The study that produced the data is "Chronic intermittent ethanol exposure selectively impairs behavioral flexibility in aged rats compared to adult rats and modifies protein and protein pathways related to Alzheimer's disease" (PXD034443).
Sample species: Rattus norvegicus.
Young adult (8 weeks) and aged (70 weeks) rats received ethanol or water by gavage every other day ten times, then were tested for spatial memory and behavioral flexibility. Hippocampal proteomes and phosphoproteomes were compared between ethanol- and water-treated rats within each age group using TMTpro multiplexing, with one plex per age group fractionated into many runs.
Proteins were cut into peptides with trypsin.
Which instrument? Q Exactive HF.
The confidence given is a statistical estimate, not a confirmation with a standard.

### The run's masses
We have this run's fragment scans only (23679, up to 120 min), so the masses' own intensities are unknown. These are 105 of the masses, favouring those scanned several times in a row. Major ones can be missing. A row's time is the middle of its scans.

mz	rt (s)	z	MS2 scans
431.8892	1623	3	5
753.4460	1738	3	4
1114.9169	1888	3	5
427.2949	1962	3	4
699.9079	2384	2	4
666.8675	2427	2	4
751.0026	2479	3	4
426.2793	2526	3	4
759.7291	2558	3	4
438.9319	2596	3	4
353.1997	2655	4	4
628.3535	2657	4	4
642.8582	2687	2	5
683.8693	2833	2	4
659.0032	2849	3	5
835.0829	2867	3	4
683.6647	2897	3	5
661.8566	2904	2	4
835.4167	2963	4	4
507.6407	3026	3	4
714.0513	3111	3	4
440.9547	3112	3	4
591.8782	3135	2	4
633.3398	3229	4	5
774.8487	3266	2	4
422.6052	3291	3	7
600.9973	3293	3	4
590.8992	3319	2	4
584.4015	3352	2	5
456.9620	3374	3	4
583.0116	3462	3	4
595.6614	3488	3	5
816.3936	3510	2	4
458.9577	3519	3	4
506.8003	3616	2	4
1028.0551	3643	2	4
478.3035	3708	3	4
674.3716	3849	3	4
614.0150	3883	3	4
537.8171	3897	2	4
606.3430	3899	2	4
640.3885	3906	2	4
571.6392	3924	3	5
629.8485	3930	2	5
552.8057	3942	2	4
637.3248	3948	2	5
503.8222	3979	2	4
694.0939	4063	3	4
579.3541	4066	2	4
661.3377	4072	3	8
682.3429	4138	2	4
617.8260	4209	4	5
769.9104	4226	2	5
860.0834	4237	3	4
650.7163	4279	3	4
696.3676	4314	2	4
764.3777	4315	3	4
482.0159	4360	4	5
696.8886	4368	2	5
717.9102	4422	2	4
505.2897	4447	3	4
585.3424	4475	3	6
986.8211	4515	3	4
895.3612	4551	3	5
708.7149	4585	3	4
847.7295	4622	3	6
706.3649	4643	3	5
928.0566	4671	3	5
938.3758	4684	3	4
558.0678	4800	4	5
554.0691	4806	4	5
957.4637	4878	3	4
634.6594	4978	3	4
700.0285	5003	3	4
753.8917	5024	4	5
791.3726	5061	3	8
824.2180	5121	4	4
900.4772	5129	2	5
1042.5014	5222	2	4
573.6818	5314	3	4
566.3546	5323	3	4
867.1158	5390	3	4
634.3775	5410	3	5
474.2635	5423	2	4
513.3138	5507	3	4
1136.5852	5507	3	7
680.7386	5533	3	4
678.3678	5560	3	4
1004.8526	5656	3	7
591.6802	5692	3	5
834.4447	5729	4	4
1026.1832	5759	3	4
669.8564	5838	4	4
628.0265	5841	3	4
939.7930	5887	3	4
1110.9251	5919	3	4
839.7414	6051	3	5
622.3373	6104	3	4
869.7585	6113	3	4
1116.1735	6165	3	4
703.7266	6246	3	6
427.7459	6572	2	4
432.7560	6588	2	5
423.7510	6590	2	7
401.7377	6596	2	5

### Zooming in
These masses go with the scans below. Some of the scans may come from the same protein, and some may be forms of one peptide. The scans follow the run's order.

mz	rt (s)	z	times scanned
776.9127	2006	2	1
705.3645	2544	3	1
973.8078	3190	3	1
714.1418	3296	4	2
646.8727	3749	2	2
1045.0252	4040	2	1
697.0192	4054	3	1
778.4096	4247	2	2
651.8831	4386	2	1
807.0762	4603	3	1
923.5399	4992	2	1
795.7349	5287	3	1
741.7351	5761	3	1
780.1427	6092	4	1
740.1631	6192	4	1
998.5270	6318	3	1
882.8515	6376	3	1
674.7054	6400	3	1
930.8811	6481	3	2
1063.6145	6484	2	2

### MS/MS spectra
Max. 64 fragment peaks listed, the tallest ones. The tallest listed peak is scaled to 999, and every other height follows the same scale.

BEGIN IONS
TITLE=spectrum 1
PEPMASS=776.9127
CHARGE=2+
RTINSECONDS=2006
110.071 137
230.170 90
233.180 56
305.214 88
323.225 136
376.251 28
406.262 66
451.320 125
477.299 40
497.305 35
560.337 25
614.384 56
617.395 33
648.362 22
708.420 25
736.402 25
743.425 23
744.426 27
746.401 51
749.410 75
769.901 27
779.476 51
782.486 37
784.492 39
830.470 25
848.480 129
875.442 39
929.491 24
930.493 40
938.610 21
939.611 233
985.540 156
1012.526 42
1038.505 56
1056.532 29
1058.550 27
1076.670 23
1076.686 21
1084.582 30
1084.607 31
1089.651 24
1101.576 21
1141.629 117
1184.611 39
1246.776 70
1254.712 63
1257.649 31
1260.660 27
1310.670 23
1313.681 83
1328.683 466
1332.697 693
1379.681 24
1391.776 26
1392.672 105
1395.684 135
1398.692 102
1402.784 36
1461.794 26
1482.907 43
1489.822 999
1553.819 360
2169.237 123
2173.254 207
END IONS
Fragment annotation: y1 451.32, y2 614.38, y3 743.43, y5 929.49, b1 406.26, b2 477.30, y6-CH4SO 1012.53, b3-CH4SO 560.34, b5-CH4SO 746.40, b6-CH4SO 875.44, b7-CH4SO 1038.51, cleaved tag 305.21
Best match: [+304.2071]-TAM[+15.9949]GEEYK[+304.2071]
P(correct): 90%
Competing matches: none found

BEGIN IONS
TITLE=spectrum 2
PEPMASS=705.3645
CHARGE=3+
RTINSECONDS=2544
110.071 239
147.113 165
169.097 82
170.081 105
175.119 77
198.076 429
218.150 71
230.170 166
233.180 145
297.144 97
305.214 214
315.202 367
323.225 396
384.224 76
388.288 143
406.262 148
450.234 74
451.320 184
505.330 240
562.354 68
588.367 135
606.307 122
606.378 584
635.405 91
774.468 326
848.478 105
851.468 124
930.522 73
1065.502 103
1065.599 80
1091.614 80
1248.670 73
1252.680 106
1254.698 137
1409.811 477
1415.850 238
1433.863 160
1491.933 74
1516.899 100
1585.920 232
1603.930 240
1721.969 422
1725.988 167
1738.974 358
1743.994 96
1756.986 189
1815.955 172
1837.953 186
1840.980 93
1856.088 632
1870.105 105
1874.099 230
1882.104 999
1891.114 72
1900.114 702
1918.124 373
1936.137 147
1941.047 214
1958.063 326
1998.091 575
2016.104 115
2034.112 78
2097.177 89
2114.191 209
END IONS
Fragment annotation: -
Best match: none found

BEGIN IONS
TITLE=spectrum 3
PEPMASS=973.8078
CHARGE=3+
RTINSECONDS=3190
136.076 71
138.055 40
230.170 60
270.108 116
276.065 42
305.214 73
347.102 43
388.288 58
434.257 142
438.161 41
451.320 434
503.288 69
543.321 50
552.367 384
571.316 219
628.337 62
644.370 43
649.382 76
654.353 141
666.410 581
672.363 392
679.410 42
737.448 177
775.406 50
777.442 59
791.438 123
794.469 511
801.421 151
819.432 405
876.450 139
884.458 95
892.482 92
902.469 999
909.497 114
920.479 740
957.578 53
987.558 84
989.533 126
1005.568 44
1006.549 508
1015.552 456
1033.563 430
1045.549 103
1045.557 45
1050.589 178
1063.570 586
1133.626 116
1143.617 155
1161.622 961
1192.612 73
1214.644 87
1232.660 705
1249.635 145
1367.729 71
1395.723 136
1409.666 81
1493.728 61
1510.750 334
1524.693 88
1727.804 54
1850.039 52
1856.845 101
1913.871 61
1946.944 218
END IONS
Fragment annotation: y1 451.32, y2 552.37, y3 666.41, y4 737.45, y5 794.47, y6 909.50, y7 1006.55, y8 1063.57, y9 1192.61, y10 1249.64, y11 1409.67, y12 1524.69, b1 434.26, b2 571.32, b3 672.36, b4 819.43, b5 920.48, b6 1033.56, b7 1161.62, b8 1232.66, b9 1395.72, b10 1510.75, b12 1727.80, b13 1856.85, b14 1913.87, y3-NH3 649.38, y5-NH3 777.44, y8-H2O 1045.56, b3-H2O 654.35, b4-H2O 801.42, b5-H2O 902.47, b6-H2O 1015.55, b7-H2O 1143.62, b8-H2O 1214.64, b10-NH3 1493.73, a2 543.32, a3 644.37, a4 791.44, a5 892.48, a6 1005.57, a7 1133.63, a9 1367.73, int GPD 270.11, int DC[+57.0215] 276.07, int C[+57.0215]GE 347.10, Y immonium 136.08, cleaved tag 305.21
Best match: [+304.2071]-EHTFTIQAYDC[+57.0215]GEGPDGANTK[+304.2071]
P(correct): 99%
Competing matches: none found

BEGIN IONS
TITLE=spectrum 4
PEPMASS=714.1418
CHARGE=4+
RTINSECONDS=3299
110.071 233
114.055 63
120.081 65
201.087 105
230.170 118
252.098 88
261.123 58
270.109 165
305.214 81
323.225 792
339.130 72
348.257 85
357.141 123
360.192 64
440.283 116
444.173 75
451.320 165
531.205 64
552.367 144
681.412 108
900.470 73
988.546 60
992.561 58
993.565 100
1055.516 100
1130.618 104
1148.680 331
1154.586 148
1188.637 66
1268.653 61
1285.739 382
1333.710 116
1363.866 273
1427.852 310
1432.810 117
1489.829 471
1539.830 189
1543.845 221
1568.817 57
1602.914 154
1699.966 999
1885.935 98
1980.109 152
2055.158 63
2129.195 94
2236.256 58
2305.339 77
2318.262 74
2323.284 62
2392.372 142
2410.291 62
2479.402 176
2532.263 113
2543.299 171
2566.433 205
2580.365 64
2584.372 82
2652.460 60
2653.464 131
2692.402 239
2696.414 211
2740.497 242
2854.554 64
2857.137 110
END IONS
Fragment annotation: -
Best match: none found

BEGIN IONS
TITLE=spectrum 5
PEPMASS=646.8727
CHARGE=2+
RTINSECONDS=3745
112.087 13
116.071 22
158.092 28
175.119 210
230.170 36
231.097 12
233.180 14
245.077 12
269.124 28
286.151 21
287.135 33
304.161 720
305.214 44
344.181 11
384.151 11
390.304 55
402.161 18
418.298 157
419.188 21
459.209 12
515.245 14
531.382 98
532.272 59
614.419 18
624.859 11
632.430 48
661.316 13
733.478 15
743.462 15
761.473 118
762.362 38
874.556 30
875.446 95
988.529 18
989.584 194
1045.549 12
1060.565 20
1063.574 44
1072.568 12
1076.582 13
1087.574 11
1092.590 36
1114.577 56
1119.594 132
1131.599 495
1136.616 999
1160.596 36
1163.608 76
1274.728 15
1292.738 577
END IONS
Fragment annotation: y1 175.12, y2 304.16, y3 419.19, y4 532.27, y5 661.32, y6 762.36, y7 875.45, b1 418.30, b2 531.38, b3 632.43, b4 761.47, b5 874.56, b6 989.58, y1-NH3 158.09, y2-H2O 286.15, y2-NH3 287.14, y3-NH3 402.16, y4-NH3 515.25, b3-H2O 614.42, b4-H2O 743.46, a1 390.30, a4 733.48, precursor 1292.74, int TE 231.10, int DE 245.08, int ITE 344.18, int TELD 459.21, R-NH3 immonium 112.09, cleaved tag 305.21
Best match: [+304.2071]-IITELDER
P(correct): 99%
Competing matches: none found

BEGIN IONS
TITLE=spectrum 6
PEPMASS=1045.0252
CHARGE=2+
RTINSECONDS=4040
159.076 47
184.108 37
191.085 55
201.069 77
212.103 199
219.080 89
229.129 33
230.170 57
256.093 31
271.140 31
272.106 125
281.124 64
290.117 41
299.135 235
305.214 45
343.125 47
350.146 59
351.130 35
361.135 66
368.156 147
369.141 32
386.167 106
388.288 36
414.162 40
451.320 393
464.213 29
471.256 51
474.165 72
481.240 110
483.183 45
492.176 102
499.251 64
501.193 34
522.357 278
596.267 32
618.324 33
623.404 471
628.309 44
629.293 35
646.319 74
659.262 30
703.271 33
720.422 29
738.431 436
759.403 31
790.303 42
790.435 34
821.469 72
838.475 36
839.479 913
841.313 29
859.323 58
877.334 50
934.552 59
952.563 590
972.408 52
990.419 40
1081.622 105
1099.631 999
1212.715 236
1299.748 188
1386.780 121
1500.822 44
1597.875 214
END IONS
Fragment annotation: y1 451.32, y2 522.36, y3 623.40, y4 738.43, y5 839.48, y6 952.56, y7 1099.63, y8 1212.72, y9 1299.75, y10 1386.78, y11 1500.82, y12 1597.88, b2 219.08, b3 290.12, b5 492.18, b7 703.27, b8 790.30, b9 877.33, b10 990.42, y4-H2O 720.42, y5-H2O 821.47, y6-H2O 934.55, y7-H2O 1081.62, y12-H2O^2+ 790.44, b2-H2O 201.07, b3-H2O 272.11, b5-H2O 474.17, b9-H2O 859.32, b10-H2O 972.41, a2 191.09, int SA 159.08, int PN-CO 184.11, int PN 212.10, int PNS-H2O 281.12, int PNS 299.14, int SASD 361.14, int PNSS 386.17, int SDPN 414.16, int PNSSI 499.25, int PNSSIF 646.32, cleaved tag 305.21
Best match: MSASDPNSSIFLTDTAK[+304.2071]
P(correct): 99%
Competing matches: none found

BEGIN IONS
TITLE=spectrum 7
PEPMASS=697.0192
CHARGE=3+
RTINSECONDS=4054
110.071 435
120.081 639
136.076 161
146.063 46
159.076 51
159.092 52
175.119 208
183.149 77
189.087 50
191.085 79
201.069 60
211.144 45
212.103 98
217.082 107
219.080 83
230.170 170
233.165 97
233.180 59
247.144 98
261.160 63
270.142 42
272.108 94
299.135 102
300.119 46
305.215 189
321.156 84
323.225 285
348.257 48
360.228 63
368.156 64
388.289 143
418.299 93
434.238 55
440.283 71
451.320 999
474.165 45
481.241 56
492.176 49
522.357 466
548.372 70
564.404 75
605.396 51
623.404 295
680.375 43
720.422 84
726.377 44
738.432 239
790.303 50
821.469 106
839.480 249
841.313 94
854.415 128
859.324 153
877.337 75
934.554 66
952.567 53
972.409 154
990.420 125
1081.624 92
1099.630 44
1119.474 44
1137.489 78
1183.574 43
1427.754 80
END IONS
The same neutral mass as scan 6, at another charge and at about the same time. Recurring here: that scan's b10, y1, y2, y3, y4, y5, y6 and y7.
Fragment annotation: y1 451.32, y2 522.36, y3 623.40, y4 738.43, y5 839.48, y6 952.57, y7 1099.63, b2 219.08, b5 492.18, b8 790.30, b9 877.34, b10 990.42, b11 1137.49, y3-H2O 605.40, y4-H2O 720.42, y5-H2O 821.47, y6-H2O 934.55, y7-H2O 1081.62, b2-H2O 201.07, b3-H2O 272.11, b5-H2O 474.17, b9-H2O 859.32, b10-H2O 972.41, b11-H2O 1119.47, a2 191.09, int SA 159.08, int TD-CO 189.09, int PN 212.10, int TD 217.08, int IF-CO 233.17, int IF 261.16, int PNS 299.14, int SDP 300.12, F immonium 120.08, cleaved tag 305.22
Best match: MSASDPNSSIFLTDTAK[+304.2071]
P(correct): 99%
Competing matches: none found

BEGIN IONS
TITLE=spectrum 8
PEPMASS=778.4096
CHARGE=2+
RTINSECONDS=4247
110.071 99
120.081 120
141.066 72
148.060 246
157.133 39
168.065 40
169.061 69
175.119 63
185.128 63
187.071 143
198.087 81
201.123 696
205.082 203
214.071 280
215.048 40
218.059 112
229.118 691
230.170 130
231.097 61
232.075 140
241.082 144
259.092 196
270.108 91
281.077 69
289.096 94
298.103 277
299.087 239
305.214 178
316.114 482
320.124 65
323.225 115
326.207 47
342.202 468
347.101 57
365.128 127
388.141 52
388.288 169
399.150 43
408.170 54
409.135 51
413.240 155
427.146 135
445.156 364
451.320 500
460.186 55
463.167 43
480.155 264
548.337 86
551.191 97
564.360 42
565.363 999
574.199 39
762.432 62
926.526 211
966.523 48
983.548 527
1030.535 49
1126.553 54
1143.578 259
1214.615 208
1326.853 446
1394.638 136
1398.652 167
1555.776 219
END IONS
Fragment annotation: y1 451.32, y2 565.36, y5 926.53, y6 983.55, y7 1143.58, y8 1214.62, b2 229.12, b3 342.20, b4 413.24, y2-NH3 548.34, y4-NH3 762.43, y6-NH3 966.52, y7-NH3 1126.55, a2 201.12, int IA-CO 157.13, int IA 185.13, int C[+57.0215]G 218.06, int AC[+57.0215] 232.08, int AC[+57.0215]G 289.10, int GFD 320.12, int C[+57.0215]GF 365.13, int C[+57.0215]GFD 480.16, F immonium 120.08, cleaved tag 305.21
Best match: DIIAC[+57.0215]GFDVNK[+304.2071]
P(correct): 99%
Competing matches: none found

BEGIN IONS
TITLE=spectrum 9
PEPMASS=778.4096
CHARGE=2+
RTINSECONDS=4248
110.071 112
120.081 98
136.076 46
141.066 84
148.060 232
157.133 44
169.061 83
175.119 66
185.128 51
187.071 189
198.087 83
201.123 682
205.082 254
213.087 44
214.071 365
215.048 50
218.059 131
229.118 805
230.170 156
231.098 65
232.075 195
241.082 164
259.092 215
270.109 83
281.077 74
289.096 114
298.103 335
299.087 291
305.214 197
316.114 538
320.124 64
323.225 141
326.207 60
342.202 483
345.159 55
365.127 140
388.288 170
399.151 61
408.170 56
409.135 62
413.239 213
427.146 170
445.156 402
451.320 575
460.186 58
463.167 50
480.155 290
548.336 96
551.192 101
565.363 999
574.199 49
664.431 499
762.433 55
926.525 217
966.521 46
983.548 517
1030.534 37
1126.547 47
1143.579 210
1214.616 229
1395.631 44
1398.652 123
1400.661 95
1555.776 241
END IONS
The same precursor as scan 8 and at about the same time. Recurring here: scan 8's b3, b4, y1, y2, y5, y6, y7 and y8.
Fragment annotation: y1 451.32, y2 565.36, y3 664.43, y5 926.53, y6 983.55, y7 1143.58, y8 1214.62, b2 229.12, b3 342.20, b4 413.24, y2-NH3 548.34, y4-NH3 762.43, y6-NH3 966.52, y7-NH3 1126.55, a2 201.12, int IA-CO 157.13, int IA 185.13, int C[+57.0215]G 218.06, int AC[+57.0215] 232.08, int AC[+57.0215]G 289.10, int GFD 320.12, int IAC[+57.0215] 345.16, int C[+57.0215]GF 365.13, int C[+57.0215]GFD 480.16, F immonium 120.08, cleaved tag 305.21
Best match: DIIAC[+57.0215]GFDVNK[+304.2071]
P(correct): 99%
Competing matches: none found

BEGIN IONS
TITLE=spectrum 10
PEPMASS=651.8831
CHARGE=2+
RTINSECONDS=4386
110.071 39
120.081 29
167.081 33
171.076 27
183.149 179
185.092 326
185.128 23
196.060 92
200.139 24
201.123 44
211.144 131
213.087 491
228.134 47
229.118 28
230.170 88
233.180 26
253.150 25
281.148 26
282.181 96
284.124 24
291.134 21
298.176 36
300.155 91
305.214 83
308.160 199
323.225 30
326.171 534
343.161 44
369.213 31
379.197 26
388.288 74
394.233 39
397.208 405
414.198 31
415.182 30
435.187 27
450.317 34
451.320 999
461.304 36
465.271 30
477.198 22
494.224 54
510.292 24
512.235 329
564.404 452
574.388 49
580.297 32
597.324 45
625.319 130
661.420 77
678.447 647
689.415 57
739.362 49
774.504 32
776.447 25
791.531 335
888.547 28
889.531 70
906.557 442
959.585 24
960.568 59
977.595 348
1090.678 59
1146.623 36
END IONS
Fragment annotation: y1 451.32, y2 564.40, y3 678.45, y4 791.53, y5 906.56, y6 977.60, y7 1090.68, b2 213.09, b3 326.17, b4 397.21, b5 512.24, b6 625.32, b7 739.36, y3-NH3 661.42, y4-NH3 774.50, y5-H2O 888.55, y5-NH3 889.53, y6-H2O 959.59, y6-NH3 960.57, b3-H2O 308.16, b4-H2O 379.20, b5-H2O 494.22, a2 185.09, a3 298.18, a4 369.21, a6 597.32, int PL-CO 183.15, int LA 185.13, int LN-CO 200.14, int DL-CO 201.12, int PL 211.14, int LN 228.13, int DL 229.12, int PLA 282.18, int LAD 300.16, int DLN 343.16, int ADLN 414.20, int PLADL 510.29, cleaved tag 305.21
Best match: DPLADLNIK[+304.2071]
P(correct): 99%
Competing matches: none found

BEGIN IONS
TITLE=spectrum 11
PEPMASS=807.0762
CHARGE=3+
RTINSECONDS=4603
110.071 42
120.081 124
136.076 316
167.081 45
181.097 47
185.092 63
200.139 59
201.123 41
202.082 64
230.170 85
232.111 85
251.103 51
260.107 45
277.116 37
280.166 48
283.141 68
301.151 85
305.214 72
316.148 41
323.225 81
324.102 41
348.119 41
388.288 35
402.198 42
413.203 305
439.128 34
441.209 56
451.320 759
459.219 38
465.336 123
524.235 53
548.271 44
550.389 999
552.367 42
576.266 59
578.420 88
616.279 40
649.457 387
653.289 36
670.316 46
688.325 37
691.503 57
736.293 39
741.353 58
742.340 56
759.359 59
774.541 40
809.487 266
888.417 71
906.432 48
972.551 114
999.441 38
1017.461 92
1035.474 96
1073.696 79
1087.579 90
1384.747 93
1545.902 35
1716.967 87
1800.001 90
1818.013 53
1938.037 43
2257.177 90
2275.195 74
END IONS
Fragment annotation: y1 451.32, y2 550.39, y3 649.46, y4 809.49, y5 972.55, y6 1087.58, y9 1384.75, b2 202.08, b3 301.15, b4 402.20, b5 459.22, b8 688.33, b9 759.36, b10 906.43, b11 1035.47, b3-H2O 283.14, b5-H2O 441.21, b8-H2O 670.32, b9-H2O 741.35, b9-NH3 742.34, b10-H2O 888.42, b11-H2O 1017.46, int PS-H2O 167.08, int PS 185.09, int VT 201.12, int C[+57.0215]V-CO 232.11, int C[+57.0215]V 260.11, int FE 277.12, int SLD 316.15, int YC[+57.0215] 324.10, int PSLD 413.20, int DYC[+57.0215] 439.13, int PSLDY 576.27, int PSLDYC[+57.0215] 736.29, F immonium 120.08, Y immonium 136.08, cleaved tag 305.21
Best match: NSVTGGTAAFEPSLDYC[+57.0215]VVK[+304.2071]
P(correct): 99%
Competing matches: none found

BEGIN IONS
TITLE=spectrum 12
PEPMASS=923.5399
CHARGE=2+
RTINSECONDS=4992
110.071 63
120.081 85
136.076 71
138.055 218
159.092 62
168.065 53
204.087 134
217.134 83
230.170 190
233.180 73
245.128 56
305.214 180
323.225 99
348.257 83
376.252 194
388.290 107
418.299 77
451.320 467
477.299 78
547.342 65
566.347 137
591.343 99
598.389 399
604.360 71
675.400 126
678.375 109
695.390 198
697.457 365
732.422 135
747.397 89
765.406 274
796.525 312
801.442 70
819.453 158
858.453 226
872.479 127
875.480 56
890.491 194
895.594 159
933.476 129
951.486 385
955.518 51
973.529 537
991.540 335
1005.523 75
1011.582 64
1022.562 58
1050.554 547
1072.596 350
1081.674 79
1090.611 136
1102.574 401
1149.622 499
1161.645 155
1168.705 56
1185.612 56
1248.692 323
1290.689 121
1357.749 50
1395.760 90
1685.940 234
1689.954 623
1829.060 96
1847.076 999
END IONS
Fragment annotation: y1 451.32, y2 598.39, y3 697.46, y4 796.53, y5 895.59, y6 1081.67, y7 1168.71, b1 376.25, b2 477.30, b3 591.34, b4 678.38, b5 765.41, b6 951.49, b7 1050.55, b8 1149.62, b9 1248.69, b10 1395.76, b5-H2O 747.40, b6-H2O 933.48, a1 348.26, a7 1022.56, F immonium 120.08, W immonium 159.09, cleaved tag 305.21
Best match: [+304.2071]-ATNSSWVVVFK[+304.2071]
P(correct): 99%
Competing matches: none found

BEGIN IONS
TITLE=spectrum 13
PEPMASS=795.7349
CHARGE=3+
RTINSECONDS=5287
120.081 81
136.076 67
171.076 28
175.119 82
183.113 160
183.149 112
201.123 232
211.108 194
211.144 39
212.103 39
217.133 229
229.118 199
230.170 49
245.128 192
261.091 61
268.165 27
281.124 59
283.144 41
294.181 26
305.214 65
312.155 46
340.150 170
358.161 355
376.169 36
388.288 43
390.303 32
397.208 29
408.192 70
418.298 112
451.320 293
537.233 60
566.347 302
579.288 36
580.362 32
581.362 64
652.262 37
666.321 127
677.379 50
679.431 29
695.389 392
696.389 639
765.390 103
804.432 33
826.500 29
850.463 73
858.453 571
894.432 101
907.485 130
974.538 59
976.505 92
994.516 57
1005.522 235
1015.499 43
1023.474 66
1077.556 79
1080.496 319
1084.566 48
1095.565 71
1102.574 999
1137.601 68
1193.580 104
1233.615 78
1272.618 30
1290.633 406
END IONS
Fragment annotation: y1 175.12, y5 579.29, y6 666.32, y7 765.39, y8 894.43, y9 1023.47, y10 1080.50, y11 1193.58, y12 1290.63, b1 418.30, b2 581.36, b3 696.39, b5 850.46, b6 907.49, b7 994.52, b8 1095.57, y12-H2O 1272.62, b7-H2O 976.51, b8-H2O 1077.56, a1 390.30, int PGG 212.10, int PLG 268.17, int EEV-H2O 340.15, int EEV 358.16, int PLGE 397.21, F immonium 120.08, Y immonium 136.08, cleaved tag 305.21
Best match: [+304.2071]-IYDPGGSTPLGEEVSAAFDR
P(correct): 99%
Competing matches: none found

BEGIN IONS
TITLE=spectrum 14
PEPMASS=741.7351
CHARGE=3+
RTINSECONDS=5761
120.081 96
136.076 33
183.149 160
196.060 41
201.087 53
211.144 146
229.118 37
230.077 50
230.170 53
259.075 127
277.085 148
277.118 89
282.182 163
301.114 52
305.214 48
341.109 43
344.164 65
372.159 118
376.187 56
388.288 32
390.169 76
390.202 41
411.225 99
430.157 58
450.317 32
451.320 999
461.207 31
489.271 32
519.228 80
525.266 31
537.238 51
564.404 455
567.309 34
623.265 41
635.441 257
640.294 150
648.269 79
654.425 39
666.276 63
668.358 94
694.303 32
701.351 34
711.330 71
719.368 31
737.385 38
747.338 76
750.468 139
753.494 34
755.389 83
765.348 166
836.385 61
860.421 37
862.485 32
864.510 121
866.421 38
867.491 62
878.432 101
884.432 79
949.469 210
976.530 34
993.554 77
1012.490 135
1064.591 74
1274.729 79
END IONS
Fragment annotation: y1 451.32, y2 564.40, y3 635.44, y4 750.47, y5 864.51, y6 993.55, y7 1064.59, y9 1274.73, b2 277.09, b3 390.17, b4 537.24, b5 666.28, b6 765.35, b7 878.43, b8 949.47, y6-NH3 976.53, b2-H2O 259.08, b3-H2O 372.16, b4-H2O 519.23, b5-H2O 648.27, b6-CH4SO 701.35, b6-H2O 747.34, b7-H2O 860.42, int PL-CO 183.15, int AE 201.09, int PL 211.14, int EV 229.12, int ND 230.08, int FE 277.12, int LAP 282.18, int NDA 301.11, int FEV 376.19, int IFE 390.20, int PLAE 411.23, int AEND 430.16, int IFEV 489.27, int PLAEN 525.27, int PLAEND 640.29, F immonium 120.08, cleaved tag 305.21
Best match: EM[+15.9949]IFEVLAPLAENDAIK[+304.2071]
P(correct): 99%
Competing matches: none found

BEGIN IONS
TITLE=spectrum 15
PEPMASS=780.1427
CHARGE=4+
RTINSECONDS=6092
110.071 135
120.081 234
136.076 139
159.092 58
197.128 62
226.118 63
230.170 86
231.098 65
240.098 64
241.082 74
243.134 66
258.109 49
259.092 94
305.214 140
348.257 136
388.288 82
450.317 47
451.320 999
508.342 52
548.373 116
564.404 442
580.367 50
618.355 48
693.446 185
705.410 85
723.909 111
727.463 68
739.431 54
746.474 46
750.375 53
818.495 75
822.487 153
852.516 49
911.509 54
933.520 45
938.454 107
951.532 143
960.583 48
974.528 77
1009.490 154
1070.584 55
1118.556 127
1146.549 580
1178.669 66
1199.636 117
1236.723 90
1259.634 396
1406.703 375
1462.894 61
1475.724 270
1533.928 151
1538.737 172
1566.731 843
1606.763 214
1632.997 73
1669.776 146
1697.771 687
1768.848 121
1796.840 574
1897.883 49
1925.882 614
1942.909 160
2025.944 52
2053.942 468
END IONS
Fragment annotation: y1 451.32, y2 564.40, y3 693.45, y4 822.49, y5 951.53, b5 938.45, b6 1009.49, b7 1146.55, b8 1259.63, b9 1406.70, b10 1566.73, b11 1697.77, b12 1796.84, b13 1925.88, b14 2053.94, y5-H2O 933.52, a7 1118.56, a10 1538.74, a11 1669.78, a12 1768.85, a13 1897.88, a14 2025.94, int EE-CO 231.10, int EQ-H2O 240.10, int EE-H2O 241.08, int IE 243.13, int EQ 258.11, int EE 259.09, H immonium 110.07, F immonium 120.08, cleaved tag 305.21
Best match: [+304.2071]-FQQDDAHIFC[+57.0215]MVEQIEEEIK[+304.2071]
P(correct): 99%
Competing matches: none found

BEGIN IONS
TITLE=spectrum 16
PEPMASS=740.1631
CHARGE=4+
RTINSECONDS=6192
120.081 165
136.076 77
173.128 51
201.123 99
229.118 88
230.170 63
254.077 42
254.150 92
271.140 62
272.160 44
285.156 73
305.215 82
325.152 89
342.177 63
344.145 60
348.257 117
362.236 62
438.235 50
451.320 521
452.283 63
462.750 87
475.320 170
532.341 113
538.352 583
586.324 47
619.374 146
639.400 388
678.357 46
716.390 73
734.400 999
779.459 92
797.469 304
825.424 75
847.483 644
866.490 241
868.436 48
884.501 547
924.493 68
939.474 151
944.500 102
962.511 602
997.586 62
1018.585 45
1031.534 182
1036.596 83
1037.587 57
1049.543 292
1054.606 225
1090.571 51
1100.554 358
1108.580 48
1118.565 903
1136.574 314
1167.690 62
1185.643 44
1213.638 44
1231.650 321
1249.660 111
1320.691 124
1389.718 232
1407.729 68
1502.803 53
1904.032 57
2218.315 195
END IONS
Fragment annotation: y1 451.32, y2 538.35, y3 639.40, y5 797.47, y6 884.50, y7 997.59, y8 1054.61, y9 1167.69, b1 362.24, b2 475.32, b3 532.34, b4 619.37, b5 734.40, b6 847.48, b7 962.51, b8 1049.54, b9 1136.57, b10 1249.66, b11 1320.69, b12 1407.73, b17 1904.03, y5-H2O 779.46, y6-H2O 866.49, y8-H2O 1036.60, y8-NH3 1037.59, b5-H2O 716.39, b7-H2O 944.50, b8-H2O 1031.53, b9-H2O 1118.57, b10-H2O 1231.65, b12-H2O 1389.72, b13-H2O 1502.80, a9 1108.58, int SL-CO 173.13, int SL 201.12, int DL 229.12, int SLA-H2O 254.15, int VGN 271.14, int SLA 272.16, int GNL 285.16, int GNLG 342.18, int DLD 344.15, cleaved tag 305.22
Best match: [+304.2071]-GLGSDLDSSLASLVGNLGISGTTSK[+304.2071]
P(correct): 99%
Competing matches: none found

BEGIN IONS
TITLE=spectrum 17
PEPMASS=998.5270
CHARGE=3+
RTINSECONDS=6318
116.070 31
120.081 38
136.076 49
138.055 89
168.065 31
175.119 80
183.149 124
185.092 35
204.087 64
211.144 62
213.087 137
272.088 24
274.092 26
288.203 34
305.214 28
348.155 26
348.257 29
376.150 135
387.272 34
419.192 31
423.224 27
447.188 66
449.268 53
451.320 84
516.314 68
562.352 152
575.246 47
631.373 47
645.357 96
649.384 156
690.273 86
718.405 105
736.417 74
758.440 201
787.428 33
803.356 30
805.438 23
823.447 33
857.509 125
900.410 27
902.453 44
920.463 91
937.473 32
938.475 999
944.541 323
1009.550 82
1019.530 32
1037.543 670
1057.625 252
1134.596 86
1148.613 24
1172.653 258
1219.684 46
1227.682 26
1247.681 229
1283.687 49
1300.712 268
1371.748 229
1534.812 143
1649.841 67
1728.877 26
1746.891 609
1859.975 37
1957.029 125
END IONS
Fragment annotation: y1 175.12, y2 288.20, y3 387.27, y4 516.31, y5 645.36, y6 758.44, y7 857.51, y8 944.54, y9 1057.63, y10 1172.65, y11 1300.71, y12 1371.75, y13 1534.81, y14 1649.84, y15 1746.89, y16 1859.98, y17 1957.03, b2 449.27, b3 562.35, b4 649.38, b5 736.42, b6 823.45, b7 938.48, b8 1037.54, b9 1134.60, b10 1247.68, y11-NH3 1283.69, y15-H2O 1728.88, b4-H2O 631.37, b5-H2O 718.41, b6-H2O 805.44, b7-H2O 920.46, b8-H2O 1019.53, a8 1009.55, a10 1219.68, int PL-CO 183.15, int PD-CO 185.09, int PL 211.14, int PD 213.09, int PDY 376.15, int PLPD 423.22, int PDYA 447.19, int PDYAQ 575.25, int PDYAQD 690.27, Y immonium 136.08, cleaved tag 305.21
Best match: [+304.2071]-GSLSSSDVPLPDYAQDLSVIEEVIR
P(correct): 99%
Competing matches: none found

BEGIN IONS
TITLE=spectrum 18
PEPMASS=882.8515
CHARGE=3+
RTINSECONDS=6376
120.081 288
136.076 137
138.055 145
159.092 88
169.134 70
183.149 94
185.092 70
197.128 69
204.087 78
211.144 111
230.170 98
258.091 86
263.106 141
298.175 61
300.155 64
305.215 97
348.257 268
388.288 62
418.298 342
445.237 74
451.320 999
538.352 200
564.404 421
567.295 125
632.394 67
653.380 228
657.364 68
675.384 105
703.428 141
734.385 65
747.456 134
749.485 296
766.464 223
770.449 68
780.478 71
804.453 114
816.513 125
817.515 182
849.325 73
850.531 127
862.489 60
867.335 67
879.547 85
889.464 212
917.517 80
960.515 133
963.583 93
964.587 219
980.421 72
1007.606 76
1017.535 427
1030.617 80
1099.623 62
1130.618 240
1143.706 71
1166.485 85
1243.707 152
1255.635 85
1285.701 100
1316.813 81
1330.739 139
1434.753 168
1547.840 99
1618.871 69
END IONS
Fragment annotation: y1 451.32, y2 538.35, y3 653.38, y4 766.46, y5 879.55, y6 1007.61, y9 1316.81, b1 418.30, b3 675.38, b6 960.52, b7 1017.54, b8 1130.62, b9 1243.71, b10 1330.74, int PL-CO 183.15, int SP 185.09, int PL 211.14, int PC[+57.0215] 258.09, int ISP 298.18, cleaved tag 305.22
Best match: [+304.2071]-IPC[+57.0215]VDAGLISPLVQLLN[+0.9840]SK[+304.2071]
P(correct): 99%
Competing matches: none found

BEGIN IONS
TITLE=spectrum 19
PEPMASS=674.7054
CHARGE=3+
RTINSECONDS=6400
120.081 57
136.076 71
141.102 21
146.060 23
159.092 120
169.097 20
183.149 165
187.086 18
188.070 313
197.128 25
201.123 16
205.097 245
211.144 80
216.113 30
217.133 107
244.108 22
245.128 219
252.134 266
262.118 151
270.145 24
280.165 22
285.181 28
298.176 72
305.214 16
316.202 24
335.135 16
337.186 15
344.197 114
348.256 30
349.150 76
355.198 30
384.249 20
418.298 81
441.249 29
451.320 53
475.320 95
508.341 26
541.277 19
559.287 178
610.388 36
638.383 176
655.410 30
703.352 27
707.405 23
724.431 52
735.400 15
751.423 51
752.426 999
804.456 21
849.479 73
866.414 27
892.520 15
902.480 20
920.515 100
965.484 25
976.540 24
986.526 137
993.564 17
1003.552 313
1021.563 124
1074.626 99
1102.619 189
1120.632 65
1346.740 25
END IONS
Fragment annotation: y1 205.10, y2 262.12, y3 349.15, y5 559.29, y8 902.48, b1 418.30, b2 475.32, b3 638.38, b4 752.43, b5 849.48, b6 920.52, b7 1021.56, b8 1120.63, y1-H2O 187.09, y2-H2O 244.11, y5-H2O 541.28, b4-NH3 735.40, b7-H2O 1003.55, b8-H2O 1102.62, b10-H2O 1346.74, a3 610.39, a4 724.43, a6 892.52, a7 993.56, int PA-CO 141.10, int PA 169.10, int PI-CO 183.15, int VP 197.13, int TV 201.12, int PI 211.14, int PF-CO 217.13, int PF 245.13, int PAT-H2O 252.13, int PAT 270.15, int TVP-H2O 280.17, int TVP 298.18, int GYN 335.14, int VPF 344.20, int PISG 355.20, int PFVP 441.25, F immonium 120.08, Y immonium 136.08, W immonium 159.09, cleaved tag 305.21
Best match: [+304.2071]-IGYNPATVPFVPISGW
P(correct): 99%
Competing matches: none found

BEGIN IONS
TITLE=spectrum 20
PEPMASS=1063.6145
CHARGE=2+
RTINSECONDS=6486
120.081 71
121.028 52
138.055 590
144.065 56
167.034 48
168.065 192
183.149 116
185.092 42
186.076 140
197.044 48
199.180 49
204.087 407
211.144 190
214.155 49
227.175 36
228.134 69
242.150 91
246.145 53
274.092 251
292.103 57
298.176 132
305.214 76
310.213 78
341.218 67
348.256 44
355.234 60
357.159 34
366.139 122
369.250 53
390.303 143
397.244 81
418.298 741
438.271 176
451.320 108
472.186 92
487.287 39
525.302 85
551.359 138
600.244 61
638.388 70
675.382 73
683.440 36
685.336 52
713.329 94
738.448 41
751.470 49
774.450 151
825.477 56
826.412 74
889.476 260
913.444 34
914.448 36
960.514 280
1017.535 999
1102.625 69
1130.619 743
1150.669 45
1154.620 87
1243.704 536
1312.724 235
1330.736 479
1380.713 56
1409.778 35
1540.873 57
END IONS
Against scan 18, this peptide measures about 520.32 Da lighter. Recurring here: that scan's b1, b3, b6, b7, b8, b9 and b10. Shifted by that mass: that scan's y4 to 246.15 (y2 here), y6 to 487.29 (y4 here).
Fragment annotation: y2 246.15, y4 487.29, b1 418.30, b3 675.38, b4 774.45, b5 889.48, b6 960.51, b7 1017.54, b8 1130.62, b9 1243.70, b10 1330.74, b12 1540.87, y2-H2O 228.13, y3-H2O 341.22, b10-H2O 1312.72, b11-H2O 1409.78, a1 390.30, a8 1102.63, int PL-CO 183.15, int SP 185.09, int LI-CO 199.18, int PL 211.14, int QL-CO 214.16, int LI 227.18, int QL 242.15, int ISP 298.18, int PLV 310.21, int QLL 355.23, int PC[+57.0215]V 357.16, int SPLV 397.24, int PLVQ 438.27, int PC[+57.0215]VD 472.19, int PC[+57.0215]VDAG 600.24, cleaved tag 305.21
Best match: [+304.2071]-IPC[+57.0215]VDAGLISPLVQLLN
P(correct): 99%
Competing matches: none found

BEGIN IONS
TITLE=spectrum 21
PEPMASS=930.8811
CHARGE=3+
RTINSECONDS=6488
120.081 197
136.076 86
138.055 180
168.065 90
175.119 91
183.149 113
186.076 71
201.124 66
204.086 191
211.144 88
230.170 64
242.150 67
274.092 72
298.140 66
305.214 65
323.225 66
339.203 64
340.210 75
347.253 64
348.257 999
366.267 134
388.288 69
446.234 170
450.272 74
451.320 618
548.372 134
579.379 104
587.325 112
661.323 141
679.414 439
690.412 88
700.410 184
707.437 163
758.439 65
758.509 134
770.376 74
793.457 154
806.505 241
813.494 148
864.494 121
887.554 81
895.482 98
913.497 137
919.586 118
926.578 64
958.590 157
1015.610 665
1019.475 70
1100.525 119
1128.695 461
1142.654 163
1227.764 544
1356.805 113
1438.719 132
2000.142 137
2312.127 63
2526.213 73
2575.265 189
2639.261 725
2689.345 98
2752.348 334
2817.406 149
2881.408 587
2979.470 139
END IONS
Fragment annotation: y1 451.32, y2 579.38, y3 707.44, y4 806.51, y5 919.59, b4 758.51, b5 887.55, b6 958.59, b7 1015.61, b8 1128.70, b9 1227.76, b10 1356.81, y3-NH3 690.41, int AGL 242.15, cleaved tag 305.21
Best match: [+304.2071]-LQLVEAGLVEC[+57.0215]LLEIVQQK[+304.2071]
P(correct): 99%
Competing matches: none found

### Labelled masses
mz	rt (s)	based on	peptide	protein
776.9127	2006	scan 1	[+304.2071]-TAM[+15.9949]GEEYK[+304.2071]	Wars1
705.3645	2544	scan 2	unlabelled	-
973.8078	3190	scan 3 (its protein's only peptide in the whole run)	[+304.2071]-EHTFTIQAYDC[+57.0215]GEGPDGANTK[+304.2071]	Clstn3 (rests on one peptide)
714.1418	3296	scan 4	unlabelled	-
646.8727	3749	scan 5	[+304.2071]-IITELDER	Atp6v1d
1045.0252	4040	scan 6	MSASDPNSSIFLTDTAK[+304.2071]	Wars1
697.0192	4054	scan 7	MSASDPNSSIFLTDTAK[+304.2071]	Wars1
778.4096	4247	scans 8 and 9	DIIAC[+57.0215]GFDVNK[+304.2071]	Wars1
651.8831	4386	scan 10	DPLADLNIK[+304.2071]	Snap91
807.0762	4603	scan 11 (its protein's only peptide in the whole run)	NSVTGGTAAFEPSLDYC[+57.0215]VVK[+304.2071]	Cad (rests on one peptide)
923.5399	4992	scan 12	[+304.2071]-ATNSSWVVVFK[+304.2071]	Snap91
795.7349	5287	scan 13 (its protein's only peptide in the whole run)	[+304.2071]-IYDPGGSTPLGEEVSAAFDR	Tnip1 (rests on one peptide)
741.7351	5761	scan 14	EM[+15.9949]IFEVLAPLAENDAIK[+304.2071]	Rap1gds1
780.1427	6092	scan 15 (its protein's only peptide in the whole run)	[+304.2071]-FQQDDAHIFC[+57.0215]MVEQIEEEIK[+304.2071]	Tars3 (rests on one peptide)
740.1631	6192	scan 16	[+304.2071]-GLGSDLDSSLASLVGNLGISGTTSK[+304.2071]	Snap91
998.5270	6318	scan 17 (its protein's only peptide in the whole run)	[+304.2071]-GSLSSSDVPLPDYAQDLSVIEEVIR	Dym (rests on one peptide)
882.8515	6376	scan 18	[+304.2071]-IPC[+57.0215]VDAGLISPLVQLLN[+0.9840]SK[+304.2071]	Rap1gds1
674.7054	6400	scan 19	[+304.2071]-IGYNPATVPFVPISGW	Eef1a2
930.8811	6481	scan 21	[+304.2071]-LQLVEAGLVEC[+57.0215]LLEIVQQK[+304.2071]	Rap1gds1
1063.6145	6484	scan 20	[+304.2071]-IPC[+57.0215]VDAGLISPLVQLLN	Rap1gds1

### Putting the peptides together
- Scans 1, 6, 7, 8 and 9: 3 peptides of Tryptophan--tRNA ligase, cytoplasmic (Wars1, Q6P7B0). These scans cover residues 56-63, 225-235 and 354-370 of its 481 residues.
- Scans 10, 12 and 16: 3 peptides of Clathrin coat assembly protein AP180 (Snap91, Q05140). These scans cover residues 67-77, 764-788 and 904-912 of its 915 residues.
- Scans 14, 18, 20 and 21: 4 peptides of Rap1 GTPase-GDP dissociation stimulator 1 (Rap1gds1, F1M7Y3). These scans cover residues 83-101 and 193-228 of its 558 residues.